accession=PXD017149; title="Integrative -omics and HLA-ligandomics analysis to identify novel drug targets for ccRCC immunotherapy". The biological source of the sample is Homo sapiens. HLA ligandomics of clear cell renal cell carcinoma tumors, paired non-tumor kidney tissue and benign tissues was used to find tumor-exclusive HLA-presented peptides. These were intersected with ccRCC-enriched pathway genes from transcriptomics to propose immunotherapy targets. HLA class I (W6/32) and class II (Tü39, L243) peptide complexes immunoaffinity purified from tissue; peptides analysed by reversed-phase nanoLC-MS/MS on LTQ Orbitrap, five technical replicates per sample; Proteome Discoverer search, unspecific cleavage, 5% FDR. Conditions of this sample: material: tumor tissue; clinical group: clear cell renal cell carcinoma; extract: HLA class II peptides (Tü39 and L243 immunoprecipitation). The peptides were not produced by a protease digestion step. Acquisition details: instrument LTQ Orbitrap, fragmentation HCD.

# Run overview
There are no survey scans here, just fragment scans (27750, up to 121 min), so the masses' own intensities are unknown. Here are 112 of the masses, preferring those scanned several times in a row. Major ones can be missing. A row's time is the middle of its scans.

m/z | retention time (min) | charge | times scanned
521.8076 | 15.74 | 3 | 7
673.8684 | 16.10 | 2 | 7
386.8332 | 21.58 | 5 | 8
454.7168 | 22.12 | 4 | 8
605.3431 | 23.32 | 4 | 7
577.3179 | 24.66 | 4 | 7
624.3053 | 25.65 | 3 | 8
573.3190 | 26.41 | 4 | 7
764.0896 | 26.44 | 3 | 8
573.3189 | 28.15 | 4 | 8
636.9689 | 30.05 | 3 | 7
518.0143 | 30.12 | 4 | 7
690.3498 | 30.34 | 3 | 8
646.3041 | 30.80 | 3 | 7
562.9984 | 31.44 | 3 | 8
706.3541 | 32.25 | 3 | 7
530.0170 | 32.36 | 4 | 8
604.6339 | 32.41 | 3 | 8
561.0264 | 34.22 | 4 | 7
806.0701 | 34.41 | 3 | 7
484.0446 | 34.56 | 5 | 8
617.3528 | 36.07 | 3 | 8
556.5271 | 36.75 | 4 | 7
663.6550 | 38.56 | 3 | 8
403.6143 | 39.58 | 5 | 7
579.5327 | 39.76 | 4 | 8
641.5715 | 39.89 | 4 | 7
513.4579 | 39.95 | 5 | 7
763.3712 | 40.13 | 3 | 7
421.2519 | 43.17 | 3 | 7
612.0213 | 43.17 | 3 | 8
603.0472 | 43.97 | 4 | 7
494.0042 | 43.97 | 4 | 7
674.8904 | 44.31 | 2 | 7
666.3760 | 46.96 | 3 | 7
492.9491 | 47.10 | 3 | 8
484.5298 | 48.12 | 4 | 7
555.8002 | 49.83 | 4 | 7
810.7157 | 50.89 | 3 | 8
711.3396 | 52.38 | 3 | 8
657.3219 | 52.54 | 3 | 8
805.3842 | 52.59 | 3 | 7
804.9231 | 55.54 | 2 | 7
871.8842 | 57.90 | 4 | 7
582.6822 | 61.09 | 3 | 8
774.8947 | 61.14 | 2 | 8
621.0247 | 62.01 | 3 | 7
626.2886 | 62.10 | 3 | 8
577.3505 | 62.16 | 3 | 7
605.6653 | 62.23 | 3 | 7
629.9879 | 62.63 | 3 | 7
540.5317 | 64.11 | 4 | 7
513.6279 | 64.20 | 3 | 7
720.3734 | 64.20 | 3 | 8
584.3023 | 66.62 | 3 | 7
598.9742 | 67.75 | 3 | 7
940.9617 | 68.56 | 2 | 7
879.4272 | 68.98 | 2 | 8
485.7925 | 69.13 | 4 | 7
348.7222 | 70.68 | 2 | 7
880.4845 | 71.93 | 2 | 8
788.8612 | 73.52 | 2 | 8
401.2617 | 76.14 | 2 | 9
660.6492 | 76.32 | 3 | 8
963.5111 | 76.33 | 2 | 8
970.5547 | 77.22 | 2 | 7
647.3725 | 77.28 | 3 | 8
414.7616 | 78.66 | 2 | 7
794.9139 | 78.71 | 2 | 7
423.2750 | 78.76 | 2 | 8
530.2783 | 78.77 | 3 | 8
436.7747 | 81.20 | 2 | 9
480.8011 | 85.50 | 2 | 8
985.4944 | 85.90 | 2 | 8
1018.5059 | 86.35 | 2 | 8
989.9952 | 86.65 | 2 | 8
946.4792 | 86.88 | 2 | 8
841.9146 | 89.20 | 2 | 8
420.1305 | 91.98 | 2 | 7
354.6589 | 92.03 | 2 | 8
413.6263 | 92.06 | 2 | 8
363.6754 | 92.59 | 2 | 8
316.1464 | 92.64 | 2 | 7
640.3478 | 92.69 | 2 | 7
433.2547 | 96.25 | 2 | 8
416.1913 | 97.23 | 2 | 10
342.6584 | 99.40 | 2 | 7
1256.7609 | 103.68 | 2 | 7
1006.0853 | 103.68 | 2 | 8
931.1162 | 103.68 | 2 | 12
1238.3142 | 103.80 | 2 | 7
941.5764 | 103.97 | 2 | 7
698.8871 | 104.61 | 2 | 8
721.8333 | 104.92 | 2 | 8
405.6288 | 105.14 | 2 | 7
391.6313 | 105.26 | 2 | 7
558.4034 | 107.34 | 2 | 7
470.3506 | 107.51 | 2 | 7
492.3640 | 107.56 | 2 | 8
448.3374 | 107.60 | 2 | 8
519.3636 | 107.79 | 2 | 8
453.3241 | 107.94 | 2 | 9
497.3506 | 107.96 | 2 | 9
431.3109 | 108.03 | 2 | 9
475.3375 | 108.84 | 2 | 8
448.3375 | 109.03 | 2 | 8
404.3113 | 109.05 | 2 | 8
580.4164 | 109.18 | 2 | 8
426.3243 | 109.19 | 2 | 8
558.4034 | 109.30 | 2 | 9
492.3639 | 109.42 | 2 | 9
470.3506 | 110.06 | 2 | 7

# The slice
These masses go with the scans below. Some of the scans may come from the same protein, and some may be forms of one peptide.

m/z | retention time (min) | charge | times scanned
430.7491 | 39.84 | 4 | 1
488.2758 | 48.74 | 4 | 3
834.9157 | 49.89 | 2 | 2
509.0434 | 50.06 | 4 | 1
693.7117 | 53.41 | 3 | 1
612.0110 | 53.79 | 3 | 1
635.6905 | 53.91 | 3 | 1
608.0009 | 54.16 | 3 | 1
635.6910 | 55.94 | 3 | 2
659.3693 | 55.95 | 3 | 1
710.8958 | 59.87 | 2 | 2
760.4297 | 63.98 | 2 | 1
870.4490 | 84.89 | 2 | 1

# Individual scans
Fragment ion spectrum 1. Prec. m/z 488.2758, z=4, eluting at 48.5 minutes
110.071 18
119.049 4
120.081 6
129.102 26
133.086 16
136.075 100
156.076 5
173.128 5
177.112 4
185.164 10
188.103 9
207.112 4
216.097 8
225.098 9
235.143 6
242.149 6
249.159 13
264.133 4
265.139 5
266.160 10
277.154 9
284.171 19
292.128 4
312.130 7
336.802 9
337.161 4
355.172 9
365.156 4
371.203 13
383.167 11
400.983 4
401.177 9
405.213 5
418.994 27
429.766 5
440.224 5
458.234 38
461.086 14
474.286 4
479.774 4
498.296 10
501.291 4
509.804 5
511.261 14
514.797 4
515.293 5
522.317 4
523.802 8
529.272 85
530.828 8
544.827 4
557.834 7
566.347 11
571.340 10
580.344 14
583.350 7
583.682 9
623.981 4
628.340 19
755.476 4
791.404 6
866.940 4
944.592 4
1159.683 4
Annotated peaks: 110.071 -> immonium H, 129.102 -> y1-H2O, 136.075 -> immonium Y, 188.103 -> a2, 216.097 -> b2, 225.098 -> int(SH), 242.149 -> int(IQ), 249.159 -> int(YL-CO), 264.133 -> int(QY-CO), 265.139 -> y5(2+), 266.160 -> y2-H2O, 277.154 -> int(YL), 284.171 -> y2, 292.128 -> int(QY), 312.130 -> int(SSH), 371.203 -> y3, 383.167 -> int(ASSH), 405.213 -> int(IQY), 440.224 -> y4-H2O, 458.234 -> y4, 479.774 -> b8-NH3(2+), 511.261 -> y5-H2O, 529.272 -> y5, 544.827 -> b9(2+), 571.340 -> b10-H2O(2+), 580.344 -> b10(2+), 628.340 -> y6, 791.404 -> y7, 1159.683 -> b10
Sequence: NTKKVIQYLAYVASSHK (confident)
Source protein: Myosin-9 (MYH9, P35579)

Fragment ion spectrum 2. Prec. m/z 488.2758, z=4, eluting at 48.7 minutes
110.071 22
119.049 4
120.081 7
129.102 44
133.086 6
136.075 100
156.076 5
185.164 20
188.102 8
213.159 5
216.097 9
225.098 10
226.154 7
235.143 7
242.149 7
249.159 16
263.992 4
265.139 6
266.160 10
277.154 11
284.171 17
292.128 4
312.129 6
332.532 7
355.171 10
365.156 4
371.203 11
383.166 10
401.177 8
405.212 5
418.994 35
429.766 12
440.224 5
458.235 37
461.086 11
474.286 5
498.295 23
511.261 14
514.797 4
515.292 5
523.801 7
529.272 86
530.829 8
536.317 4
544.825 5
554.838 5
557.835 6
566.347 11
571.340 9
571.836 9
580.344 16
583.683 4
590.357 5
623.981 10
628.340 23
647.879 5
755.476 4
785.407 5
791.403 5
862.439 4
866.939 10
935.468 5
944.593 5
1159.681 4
Same precursor as scan 1 and at about the same time. Shared peaks include scan 1's b10(2+), y2, y3, y4, y5, y5(2+), y6 and y7.
Annotated peaks: 110.071 -> immonium H, 129.102 -> y1-H2O, 136.075 -> immonium Y, 185.164 -> int(VI-CO), 188.102 -> a2, 213.159 -> int(VI), 216.097 -> b2, 225.098 -> int(SH), 242.149 -> int(IQ), 249.159 -> int(YL-CO), 265.139 -> y5(2+), 266.160 -> y2-H2O, 277.154 -> int(YL), 284.171 -> y2, 292.128 -> int(QY), 312.129 -> int(SSH), 371.203 -> y3, 383.166 -> int(ASSH), 405.212 -> int(IQY), 440.224 -> y4-H2O, 458.235 -> y4, 511.261 -> y5-H2O, 529.272 -> y5, 536.317 -> b9-NH3(2+), 544.825 -> b9(2+), 571.340 -> b10-H2O(2+), 571.836 -> b10-NH3(2+), 580.344 -> b10(2+), 628.340 -> y6, 791.403 -> y7, 862.439 -> y8, 1159.681 -> b10
Sequence: NTKKVIQYLAYVASSHK (confident)
Source protein: Myosin-9 (MYH9, P35579)

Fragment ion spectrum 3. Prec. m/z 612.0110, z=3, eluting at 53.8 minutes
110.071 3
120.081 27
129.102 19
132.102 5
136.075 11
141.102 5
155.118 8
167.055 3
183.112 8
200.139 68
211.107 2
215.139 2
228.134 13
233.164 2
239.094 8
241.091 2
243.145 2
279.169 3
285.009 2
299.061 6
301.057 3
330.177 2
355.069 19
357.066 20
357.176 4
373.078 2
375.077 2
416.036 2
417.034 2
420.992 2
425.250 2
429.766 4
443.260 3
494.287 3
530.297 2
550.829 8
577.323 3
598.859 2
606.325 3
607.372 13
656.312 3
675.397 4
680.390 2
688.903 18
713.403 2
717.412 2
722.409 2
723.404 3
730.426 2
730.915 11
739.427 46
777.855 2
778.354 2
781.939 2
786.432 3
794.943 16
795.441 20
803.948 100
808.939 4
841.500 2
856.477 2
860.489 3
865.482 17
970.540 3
Annotated peaks: 136.075 -> immonium Y, 200.139 -> a2, 211.107 -> b2-NH3, 228.134 -> b2, 357.176 -> b3, 429.766 -> y7(2+), 494.287 -> y8(2+), 550.829 -> y9(2+), 598.859 -> y10-NH3(2+), 607.372 -> y10(2+), 680.390 -> y11-NH3(2+), 688.903 -> y11(2+), 713.403 -> y6-NH3, 730.426 -> y6, 730.915 -> y12-NH3(2+), 739.427 -> y12(2+), 794.943 -> y13-H2O(2+), 795.441 -> y13-NH3(2+), 803.948 -> y13(2+), 841.500 -> y7-NH3, 860.489 -> y14(2+), 970.540 -> y8-NH3
Sequence: NIETYLLEKSRAIRQ (confident)
Source protein: Myosin-9 (MYH9, P35579) (or a close relative)
Probably mixed in: GGKSIYGEKFEDENFI [z=3] - 132.102 -> y1, 243.145 -> b3, 279.169 -> y2, 330.177 -> b4, 443.260 -> b5, 606.325 -> b6

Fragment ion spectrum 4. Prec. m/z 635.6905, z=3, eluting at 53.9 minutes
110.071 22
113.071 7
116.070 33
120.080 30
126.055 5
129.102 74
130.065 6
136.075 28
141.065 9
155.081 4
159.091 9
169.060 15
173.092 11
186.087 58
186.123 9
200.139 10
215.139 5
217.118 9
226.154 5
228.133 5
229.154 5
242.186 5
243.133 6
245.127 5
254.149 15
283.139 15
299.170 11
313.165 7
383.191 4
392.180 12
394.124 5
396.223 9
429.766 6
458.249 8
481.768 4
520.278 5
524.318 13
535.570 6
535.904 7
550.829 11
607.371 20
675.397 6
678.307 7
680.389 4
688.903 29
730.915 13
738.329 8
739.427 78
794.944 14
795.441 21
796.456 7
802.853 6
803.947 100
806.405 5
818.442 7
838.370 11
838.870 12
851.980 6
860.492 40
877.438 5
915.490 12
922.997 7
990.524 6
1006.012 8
Relative to scan 3, the neutral mass is about 71.04 Da heavier. Recurring here: scan 3's y7(2+), y9(2+), y10(2+), y11(2+), y12(2+), y13(2+) and y14(2+). Shifted by that mass: that scan's b2 to 299.170 (b3 here).
Annotated peaks: 136.075 -> immonium Y, 169.060 -> b2-NH3, 186.087 -> b2, 200.139 -> int(NI-CO), 215.139 -> int(IE-CO), 228.133 -> int(NI), 243.133 -> int(IE), 299.170 -> b3, 429.766 -> y7(2+), 550.829 -> y9(2+), 607.371 -> y10(2+), 680.389 -> y11-NH3(2+), 688.903 -> y11(2+), 730.915 -> y12-NH3(2+), 739.427 -> y12(2+), 794.944 -> y13-H2O(2+), 795.441 -> y13-NH3(2+), 803.947 -> y13(2+), 851.980 -> y14-NH3(2+), 860.492 -> y14(2+)
Sequence: ANIETYLLEKSRAIRQ (probable)
Source protein: Myosin-9 (MYH9, P35579) (or a close relative)

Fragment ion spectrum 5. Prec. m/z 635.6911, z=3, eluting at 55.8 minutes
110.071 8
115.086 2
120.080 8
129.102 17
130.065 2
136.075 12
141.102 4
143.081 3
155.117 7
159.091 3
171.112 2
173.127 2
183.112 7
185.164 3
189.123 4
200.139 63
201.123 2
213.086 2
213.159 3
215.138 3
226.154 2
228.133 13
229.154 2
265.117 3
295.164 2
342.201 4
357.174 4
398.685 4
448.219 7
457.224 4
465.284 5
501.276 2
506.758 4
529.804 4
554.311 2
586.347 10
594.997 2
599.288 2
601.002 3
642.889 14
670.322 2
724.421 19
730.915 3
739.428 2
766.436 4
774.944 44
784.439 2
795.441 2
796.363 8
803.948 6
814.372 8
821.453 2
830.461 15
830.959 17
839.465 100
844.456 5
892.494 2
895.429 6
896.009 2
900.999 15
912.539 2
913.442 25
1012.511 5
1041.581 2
Against scan 3, this peptide measures about 71.04 Da heavier. The peaks in common include scan 3's b2 and b3. Shifted by that mass, divided by the ion's charge: that scan's y7(2+) to 465.284 (y8(2+) here), y8(2+) to 529.804 (y9(2+) here), y9(2+) to 586.347 (y10(2+) here), y10(2+) to 642.889 (y11(2+) here), y11(2+) to 724.421 (y12(2+) here).
Annotated peaks: 136.075 -> immonium Y, 200.139 -> a2, 228.133 -> b2, 265.117 -> int(TY), 357.174 -> b3, 465.284 -> y8(2+), 501.276 -> int(EKSR), 529.804 -> y9(2+), 586.347 -> y10(2+), 642.889 -> y11(2+), 724.421 -> y12(2+), 774.944 -> y13(2+), 784.439 -> y7-NH3, 830.461 -> y14-H2O(2+), 830.959 -> y14-NH3(2+), 839.465 -> y14(2+), 896.009 -> y15(2+), 912.539 -> y8-NH3, 1041.581 -> y9-NH3
Sequence: NIETYLLEKSRAIRQA (confident)
Source protein: Myosin-9 (MYH9, P35579) (or a close relative)
Probably mixed in: PPSM[Oxidation]VAAGSVVAAV [z=2] - 189.123 -> y2, 599.288 -> b6, 670.322 -> b7, 814.372 -> b9, 913.442 -> b10, 1012.511 -> b11

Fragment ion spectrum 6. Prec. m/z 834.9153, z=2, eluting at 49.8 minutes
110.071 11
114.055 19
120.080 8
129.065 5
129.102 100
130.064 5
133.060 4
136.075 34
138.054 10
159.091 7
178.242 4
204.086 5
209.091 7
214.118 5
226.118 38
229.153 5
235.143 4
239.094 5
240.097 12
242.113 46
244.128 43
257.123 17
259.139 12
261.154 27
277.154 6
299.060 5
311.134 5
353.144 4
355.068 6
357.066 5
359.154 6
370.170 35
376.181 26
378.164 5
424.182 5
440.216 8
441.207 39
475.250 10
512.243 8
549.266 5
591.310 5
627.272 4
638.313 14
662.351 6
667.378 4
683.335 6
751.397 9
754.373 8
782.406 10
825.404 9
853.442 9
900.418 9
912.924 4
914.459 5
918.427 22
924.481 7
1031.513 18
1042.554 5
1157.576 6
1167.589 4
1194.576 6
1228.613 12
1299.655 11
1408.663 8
Annotated peaks: 114.055 -> b1, 133.060 -> y1, 136.075 -> immonium Y, 214.118 -> a2, 242.113 -> b2, 244.128 -> y2-NH3, 257.123 -> int(QQ), 261.154 -> y2, 277.154 -> int(YL), 353.144 -> b3-NH3, 359.154 -> y3-NH3, 370.170 -> b3, 376.181 -> y3, 378.164 -> int(YVD), 424.182 -> b4-NH3, 440.216 -> int(YLY), 441.207 -> b4, 475.250 -> y4, 512.243 -> b5, 627.272 -> b6, 638.313 -> y5, 751.397 -> y6, 900.418 -> b8-H2O, 914.459 -> y7, 918.427 -> b8, 1031.513 -> b9, 1042.554 -> y8, 1157.576 -> y9, 1194.576 -> b10, 1228.613 -> y10, 1299.655 -> y11, 1408.663 -> b12
Sequence: [Acetyl]-AQQAADKYLYVDKN (confident)
Source protein: Myosin-9 (MYH9, P35579)

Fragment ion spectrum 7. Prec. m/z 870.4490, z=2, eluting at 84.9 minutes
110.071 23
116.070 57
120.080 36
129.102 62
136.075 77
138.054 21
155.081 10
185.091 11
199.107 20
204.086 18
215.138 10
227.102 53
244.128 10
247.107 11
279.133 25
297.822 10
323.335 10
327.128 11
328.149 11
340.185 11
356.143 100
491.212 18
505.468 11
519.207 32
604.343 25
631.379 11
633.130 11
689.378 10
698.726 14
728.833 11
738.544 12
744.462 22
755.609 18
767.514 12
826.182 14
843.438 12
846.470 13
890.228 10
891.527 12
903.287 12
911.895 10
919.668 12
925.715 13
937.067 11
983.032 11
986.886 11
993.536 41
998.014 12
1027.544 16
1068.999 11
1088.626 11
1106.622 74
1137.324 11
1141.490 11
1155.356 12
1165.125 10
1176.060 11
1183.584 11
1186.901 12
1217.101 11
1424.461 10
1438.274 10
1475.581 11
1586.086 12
Annotated peaks: 116.070 -> y1, 120.080 -> immonium F, 136.075 -> immonium Y, 279.133 -> y2, 340.185 -> int(LPE), 356.143 -> int(PEE), 519.207 -> y4-H2O, 604.343 -> b6, 846.470 -> b8, 993.536 -> b9, 1106.622 -> b10
Sequence: GGTFKLELFLPEEYP (confident)
Source protein: Ubiquitin-conjugating enzyme E2 N (UBE2N, P61088)

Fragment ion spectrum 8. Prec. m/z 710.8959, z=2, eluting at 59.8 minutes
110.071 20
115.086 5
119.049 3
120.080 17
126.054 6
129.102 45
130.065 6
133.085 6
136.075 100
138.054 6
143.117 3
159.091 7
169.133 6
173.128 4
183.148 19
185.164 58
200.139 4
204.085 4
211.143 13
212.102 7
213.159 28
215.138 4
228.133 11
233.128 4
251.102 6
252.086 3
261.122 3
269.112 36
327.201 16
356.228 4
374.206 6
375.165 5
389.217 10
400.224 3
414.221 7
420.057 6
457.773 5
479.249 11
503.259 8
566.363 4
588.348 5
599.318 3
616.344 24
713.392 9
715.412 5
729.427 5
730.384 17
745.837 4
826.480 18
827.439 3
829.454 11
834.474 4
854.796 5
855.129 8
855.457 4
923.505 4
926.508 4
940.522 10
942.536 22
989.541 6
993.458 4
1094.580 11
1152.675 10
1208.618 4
Annotated peaks: 136.075 -> immonium Y, 183.148 -> int(LP-CO), 185.164 -> a2, 200.139 -> int(IN-CO), 211.143 -> int(LP), 212.102 -> int(NP), 213.159 -> b2, 228.133 -> int(IN), 233.128 -> int(PY-CO), 251.102 -> y2-H2O, 261.122 -> int(PY), 269.112 -> y2, 327.201 -> b3, 356.228 -> int(KNL), 374.206 -> int(PIY), 375.165 -> int(NPY), 389.217 -> int(PYK), 479.249 -> y4, 503.259 -> int(NPYK), 616.344 -> int(PYKNL), 713.392 -> int(PYKNLP), 715.412 -> b6, 829.454 -> b7, 834.474 -> y7, 942.536 -> b8, 1094.580 -> y9, 1152.675 -> b10, 1208.618 -> y10
Sequence: VINPYKNLPIYS (confident)
Source protein: Myosin-9 (MYH9, P35579) (or a close relative)

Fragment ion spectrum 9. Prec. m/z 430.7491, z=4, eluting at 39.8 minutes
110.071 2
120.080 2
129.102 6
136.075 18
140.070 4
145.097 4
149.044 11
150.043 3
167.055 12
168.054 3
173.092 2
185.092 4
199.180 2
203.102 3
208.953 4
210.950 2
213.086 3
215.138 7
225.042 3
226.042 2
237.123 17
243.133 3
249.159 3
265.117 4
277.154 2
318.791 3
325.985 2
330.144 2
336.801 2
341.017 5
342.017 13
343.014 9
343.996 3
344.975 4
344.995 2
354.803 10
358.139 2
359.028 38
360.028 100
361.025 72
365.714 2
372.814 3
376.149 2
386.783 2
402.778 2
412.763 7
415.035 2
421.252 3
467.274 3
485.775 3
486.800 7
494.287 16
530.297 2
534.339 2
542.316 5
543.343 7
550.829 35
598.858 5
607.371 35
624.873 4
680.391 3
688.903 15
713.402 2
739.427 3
Compared with scan 3, this peptide measures about 114.04 Da lighter. The peaks in common include scan 3's y8(2+), y9(2+), y10(2+), y11(2+) and y12(2+). Moved by the same mass: scan 3's b3 to 243.133 (b2 here).
Annotated peaks: 136.075 -> immonium Y, 215.138 -> y5(3+), 243.133 -> b2, 421.252 -> y7-NH3(2+), 485.775 -> y8-NH3(2+), 494.287 -> y8(2+), 542.316 -> y9-NH3(2+), 550.829 -> y9(2+), 598.858 -> y10-NH3(2+), 607.371 -> y10(2+), 680.391 -> y11-NH3(2+), 688.903 -> y11(2+), 713.402 -> y6-NH3, 739.427 -> y12(2+)
Sequence: IETYLLEKSRAIRQ (confident)
Source protein: Myosin-9 (MYH9, P35579) (or a close relative)

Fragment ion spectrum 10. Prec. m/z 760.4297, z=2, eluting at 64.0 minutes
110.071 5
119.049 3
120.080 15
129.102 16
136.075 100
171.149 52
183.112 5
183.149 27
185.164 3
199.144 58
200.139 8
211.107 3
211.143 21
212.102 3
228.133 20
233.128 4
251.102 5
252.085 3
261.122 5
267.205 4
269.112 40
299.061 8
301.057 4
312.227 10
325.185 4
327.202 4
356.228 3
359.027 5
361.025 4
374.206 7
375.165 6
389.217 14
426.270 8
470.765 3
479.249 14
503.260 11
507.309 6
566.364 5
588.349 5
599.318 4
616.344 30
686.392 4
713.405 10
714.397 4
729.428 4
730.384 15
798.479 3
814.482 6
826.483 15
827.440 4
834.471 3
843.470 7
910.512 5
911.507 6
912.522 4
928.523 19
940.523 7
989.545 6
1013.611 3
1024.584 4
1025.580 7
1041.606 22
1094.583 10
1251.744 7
Compared with scan 8, the neutral mass is about 99.07 Da heavier. The peaks in common include that scan's y2, y4, y7 and y9. Shifted by that mass: that scan's b2 to 312.227 (b3 here), b3 to 426.270 (b4 here), b6 to 814.482 (b7 here), b7 to 928.523 (b8 here), b8 to 1041.606 (b9 here).
Annotated peaks: 136.075 -> immonium Y, 171.149 -> a2, 183.149 -> int(LP-CO), 199.144 -> b2, 200.139 -> int(IN-CO), 211.143 -> int(LP), 212.102 -> int(NP), 228.133 -> int(IN), 233.128 -> int(PY-CO), 251.102 -> y2-H2O, 261.122 -> int(PY), 269.112 -> y2, 312.227 -> b3, 325.185 -> int(INP), 327.202 -> int(VIN), 356.228 -> int(KNL), 374.206 -> int(PIY), 375.165 -> int(NPY), 389.217 -> int(PYK), 426.270 -> b4, 479.249 -> y4, 503.260 -> int(NPYK), 616.344 -> int(PYKNL), 686.392 -> b6, 814.482 -> b7, 834.471 -> y7, 910.512 -> b8-H2O, 928.523 -> b8, 1013.611 -> a9, 1024.584 -> b9-NH3, 1041.606 -> b9, 1094.583 -> y9, 1251.744 -> b11
Sequence: VVINPYKNLPIYS (confident)
Source protein: Myosin-9 (MYH9, P35579) (or a close relative)

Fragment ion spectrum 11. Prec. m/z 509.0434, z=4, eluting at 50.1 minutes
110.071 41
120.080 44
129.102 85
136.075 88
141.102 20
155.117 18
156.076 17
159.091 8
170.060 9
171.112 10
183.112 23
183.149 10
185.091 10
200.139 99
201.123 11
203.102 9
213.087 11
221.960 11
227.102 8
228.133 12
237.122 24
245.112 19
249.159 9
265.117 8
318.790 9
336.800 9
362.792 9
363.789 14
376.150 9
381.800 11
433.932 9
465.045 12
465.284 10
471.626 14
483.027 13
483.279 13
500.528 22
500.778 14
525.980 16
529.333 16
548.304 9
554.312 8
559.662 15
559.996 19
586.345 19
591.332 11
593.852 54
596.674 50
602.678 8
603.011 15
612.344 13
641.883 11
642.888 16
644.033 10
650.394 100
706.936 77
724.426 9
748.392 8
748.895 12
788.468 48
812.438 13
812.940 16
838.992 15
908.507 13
Against scan 5, this peptide measures about 128.09 Da heavier. Recurring here: that scan's b2. Moved by the same mass, divided by the ion's charge: scan 5's y8(2+) to 529.333 (y9(2+) here), y9(2+) to 593.852 (y10(2+) here), y10(2+) to 650.394 (y11(2+) here), y11(2+) to 706.936 (y12(2+) here), y12(2+) to 788.468 (y13(2+) here).
Annotated peaks: 129.102 -> y1-H2O, 136.075 -> immonium Y, 200.139 -> a2, 201.123 -> y2-NH3, 228.133 -> b2, 237.122 -> int(TY-CO), 265.117 -> int(TY), 433.932 -> y11(3+), 465.284 -> y8(2+), 471.626 -> y12(3+), 525.980 -> y13(3+), 529.333 -> y9(2+), 559.662 -> y14(3+), 559.996 -> y14(3+) isotope, 593.852 -> y10(2+), 602.678 -> y15(3+), 603.011 -> y15(3+) isotope, 641.883 -> y11-NH3(2+), 650.394 -> y11(2+), 706.936 -> y12(2+), 788.468 -> y13(2+), 838.992 -> y14(2+), 908.507 -> b15(2+)
Sequence: NIETYLLEKSRAIRQAK (confident)
Source protein: Myosin-9 (MYH9, P35579) (or a close relative)

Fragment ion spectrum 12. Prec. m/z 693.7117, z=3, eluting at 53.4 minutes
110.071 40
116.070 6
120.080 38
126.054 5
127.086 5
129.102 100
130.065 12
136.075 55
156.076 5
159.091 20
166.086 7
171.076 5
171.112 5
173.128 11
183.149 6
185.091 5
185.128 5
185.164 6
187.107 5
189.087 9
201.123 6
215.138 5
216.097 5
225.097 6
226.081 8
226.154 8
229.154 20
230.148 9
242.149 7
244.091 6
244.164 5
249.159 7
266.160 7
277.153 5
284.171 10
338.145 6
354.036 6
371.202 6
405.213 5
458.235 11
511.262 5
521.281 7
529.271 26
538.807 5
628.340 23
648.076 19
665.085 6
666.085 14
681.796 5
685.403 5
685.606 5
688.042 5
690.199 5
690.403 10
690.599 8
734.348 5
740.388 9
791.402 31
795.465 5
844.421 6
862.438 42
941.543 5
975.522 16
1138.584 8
Against scan 1, this peptide measures about 129.04 Da heavier. The peaks in common include that scan's y2, y3, y4, y5, y6 and y7.
Annotated peaks: 110.071 -> immonium H, 129.102 -> y1-H2O, 136.075 -> immonium Y, 171.112 -> int(VA), 185.128 -> int(LA), 216.097 -> a2, 225.097 -> int(SH), 226.081 -> b2-H2O, 230.148 -> int(TK), 242.149 -> int(IQ), 244.091 -> b2, 249.159 -> int(YL-CO), 266.160 -> y2-H2O, 277.153 -> int(YL), 284.171 -> y2, 371.202 -> y3, 405.213 -> int(IQY), 458.235 -> y4, 511.262 -> y5-H2O, 529.271 -> y5, 628.340 -> y6, 688.042 -> parent-NH3(3+), 791.402 -> y7, 795.465 -> b7-H2O, 844.421 -> y8-H2O, 862.438 -> y8, 941.543 -> b8, 975.522 -> y9, 1138.584 -> y10
Sequence: ENTKKVIQYLAYVASSHK (confident)
Source protein: Myosin-9 (MYH9, P35579)

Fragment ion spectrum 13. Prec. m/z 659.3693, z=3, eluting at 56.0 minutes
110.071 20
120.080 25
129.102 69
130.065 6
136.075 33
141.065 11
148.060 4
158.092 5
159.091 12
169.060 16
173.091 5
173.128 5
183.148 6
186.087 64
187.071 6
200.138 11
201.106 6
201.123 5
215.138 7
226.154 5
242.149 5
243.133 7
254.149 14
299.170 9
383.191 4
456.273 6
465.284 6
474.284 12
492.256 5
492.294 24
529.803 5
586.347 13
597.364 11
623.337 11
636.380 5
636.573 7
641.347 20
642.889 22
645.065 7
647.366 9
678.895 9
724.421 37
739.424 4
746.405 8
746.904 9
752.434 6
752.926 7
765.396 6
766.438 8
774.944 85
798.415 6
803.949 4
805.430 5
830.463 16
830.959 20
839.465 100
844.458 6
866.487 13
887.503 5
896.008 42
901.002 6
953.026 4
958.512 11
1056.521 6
Relative to scan 5, this peptide measures about 71.03 Da heavier. The peaks in common include that scan's y8(2+), y9(2+), y10(2+), y11(2+), y12(2+), y13(2+), y14(2+) and y15(2+). Shifted by that mass: that scan's b2 to 299.170 (b3 here).
Annotated peaks: 136.075 -> immonium Y, 158.092 -> a2, 169.060 -> b2-NH3, 186.087 -> b2, 215.138 -> int(IE-CO), 243.133 -> int(IE), 299.170 -> b3, 465.284 -> y8(2+), 529.803 -> y9(2+), 586.347 -> y10(2+), 642.889 -> y11(2+), 724.421 -> y12(2+), 774.944 -> y13(2+), 830.463 -> y14-H2O(2+), 830.959 -> y14-NH3(2+), 839.465 -> y14(2+), 896.008 -> y15(2+), 953.026 -> y16(2+)
Sequence: ANIETYLLEKSRAIRQA (confident)
Source protein: Myosin-9 (MYH9, P35579) (or a close relative)

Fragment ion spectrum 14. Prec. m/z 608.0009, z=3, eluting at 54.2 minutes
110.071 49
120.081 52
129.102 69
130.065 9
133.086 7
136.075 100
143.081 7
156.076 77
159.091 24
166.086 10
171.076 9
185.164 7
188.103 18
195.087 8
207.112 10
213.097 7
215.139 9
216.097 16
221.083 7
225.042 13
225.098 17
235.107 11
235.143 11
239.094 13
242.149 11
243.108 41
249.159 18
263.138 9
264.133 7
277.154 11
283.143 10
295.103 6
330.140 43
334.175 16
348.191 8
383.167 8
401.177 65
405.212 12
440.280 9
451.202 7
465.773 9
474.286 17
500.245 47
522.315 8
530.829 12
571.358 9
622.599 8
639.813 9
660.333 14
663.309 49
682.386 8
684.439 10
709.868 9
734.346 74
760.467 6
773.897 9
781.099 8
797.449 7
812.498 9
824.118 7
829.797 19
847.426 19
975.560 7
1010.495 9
Against scan 1, the neutral mass is about 128.09 Da lighter. Recurring here: scan 1's b2. Moved by the same mass: scan 1's y2 to 156.076 (y1 here), y3 to 243.108 (y2 here), y4 to 330.140 (y3 here), y5 to 401.177 (y4 here), y6 to 500.245 (y5 here).
Annotated peaks: 110.071 -> immonium H, 136.075 -> immonium Y, 156.076 -> y1, 188.103 -> a2, 207.112 -> int(AY-CO), 216.097 -> b2, 225.098 -> y2-H2O, 235.107 -> int(AY), 235.143 -> int(YV-CO), 242.149 -> int(IQ), 243.108 -> y2, 249.159 -> int(YL-CO), 263.138 -> int(YV), 277.154 -> int(YL), 330.140 -> y3, 334.175 -> int(AYV), 348.191 -> int(YLA), 383.167 -> y4-H2O, 401.177 -> y4, 405.212 -> int(IQY), 500.245 -> y5, 571.358 -> b5, 663.309 -> y6, 684.439 -> b6, 734.346 -> y7, 812.498 -> b7, 847.426 -> y8, 975.560 -> b8, 1010.495 -> y9
Sequence: NTKKVIQYLAYVASSH (confident)
Source protein: Myosin-9 (MYH9, P35579)

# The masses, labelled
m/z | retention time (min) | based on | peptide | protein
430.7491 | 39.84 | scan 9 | IETYLLEKSRAIRQ | MYH9 (or a close relative)
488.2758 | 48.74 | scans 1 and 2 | NTKKVIQYLAYVASSHK | MYH9
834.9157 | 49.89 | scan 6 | [Acetyl]-AQQAADKYLYVDKN | MYH9
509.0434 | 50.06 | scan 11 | NIETYLLEKSRAIRQAK | MYH9 (or a close relative)
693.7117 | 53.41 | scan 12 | ENTKKVIQYLAYVASSHK | MYH9
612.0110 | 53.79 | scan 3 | NIETYLLEKSRAIRQ | MYH9 (or a close relative)
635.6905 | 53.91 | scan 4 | ANIETYLLEKSRAIRQ | MYH9 (or a close relative)
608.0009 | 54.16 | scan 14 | NTKKVIQYLAYVASSH | MYH9
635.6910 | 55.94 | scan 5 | NIETYLLEKSRAIRQA | MYH9 (or a close relative)
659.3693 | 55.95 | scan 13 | ANIETYLLEKSRAIRQA | MYH9 (or a close relative)
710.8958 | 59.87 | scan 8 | VINPYKNLPIYS | MYH9 (or a close relative)
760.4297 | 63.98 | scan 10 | VVINPYKNLPIYS | MYH9 (or a close relative)
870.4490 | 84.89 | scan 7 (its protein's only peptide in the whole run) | GGTFKLELFLPEEYP | UBE2N (rests on one peptide)

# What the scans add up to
- Scans 1, 2, 3, 4, 5, 6, 8, 9, 10, 11, 12, 13 and 14: 12 peptides of Myosin-9 (MYH9, P35579). These scans cover residues 2-15, 119-131, 182-199 and 252-269 of its 1960 residues. 8 of the peptides could also come from a close relative.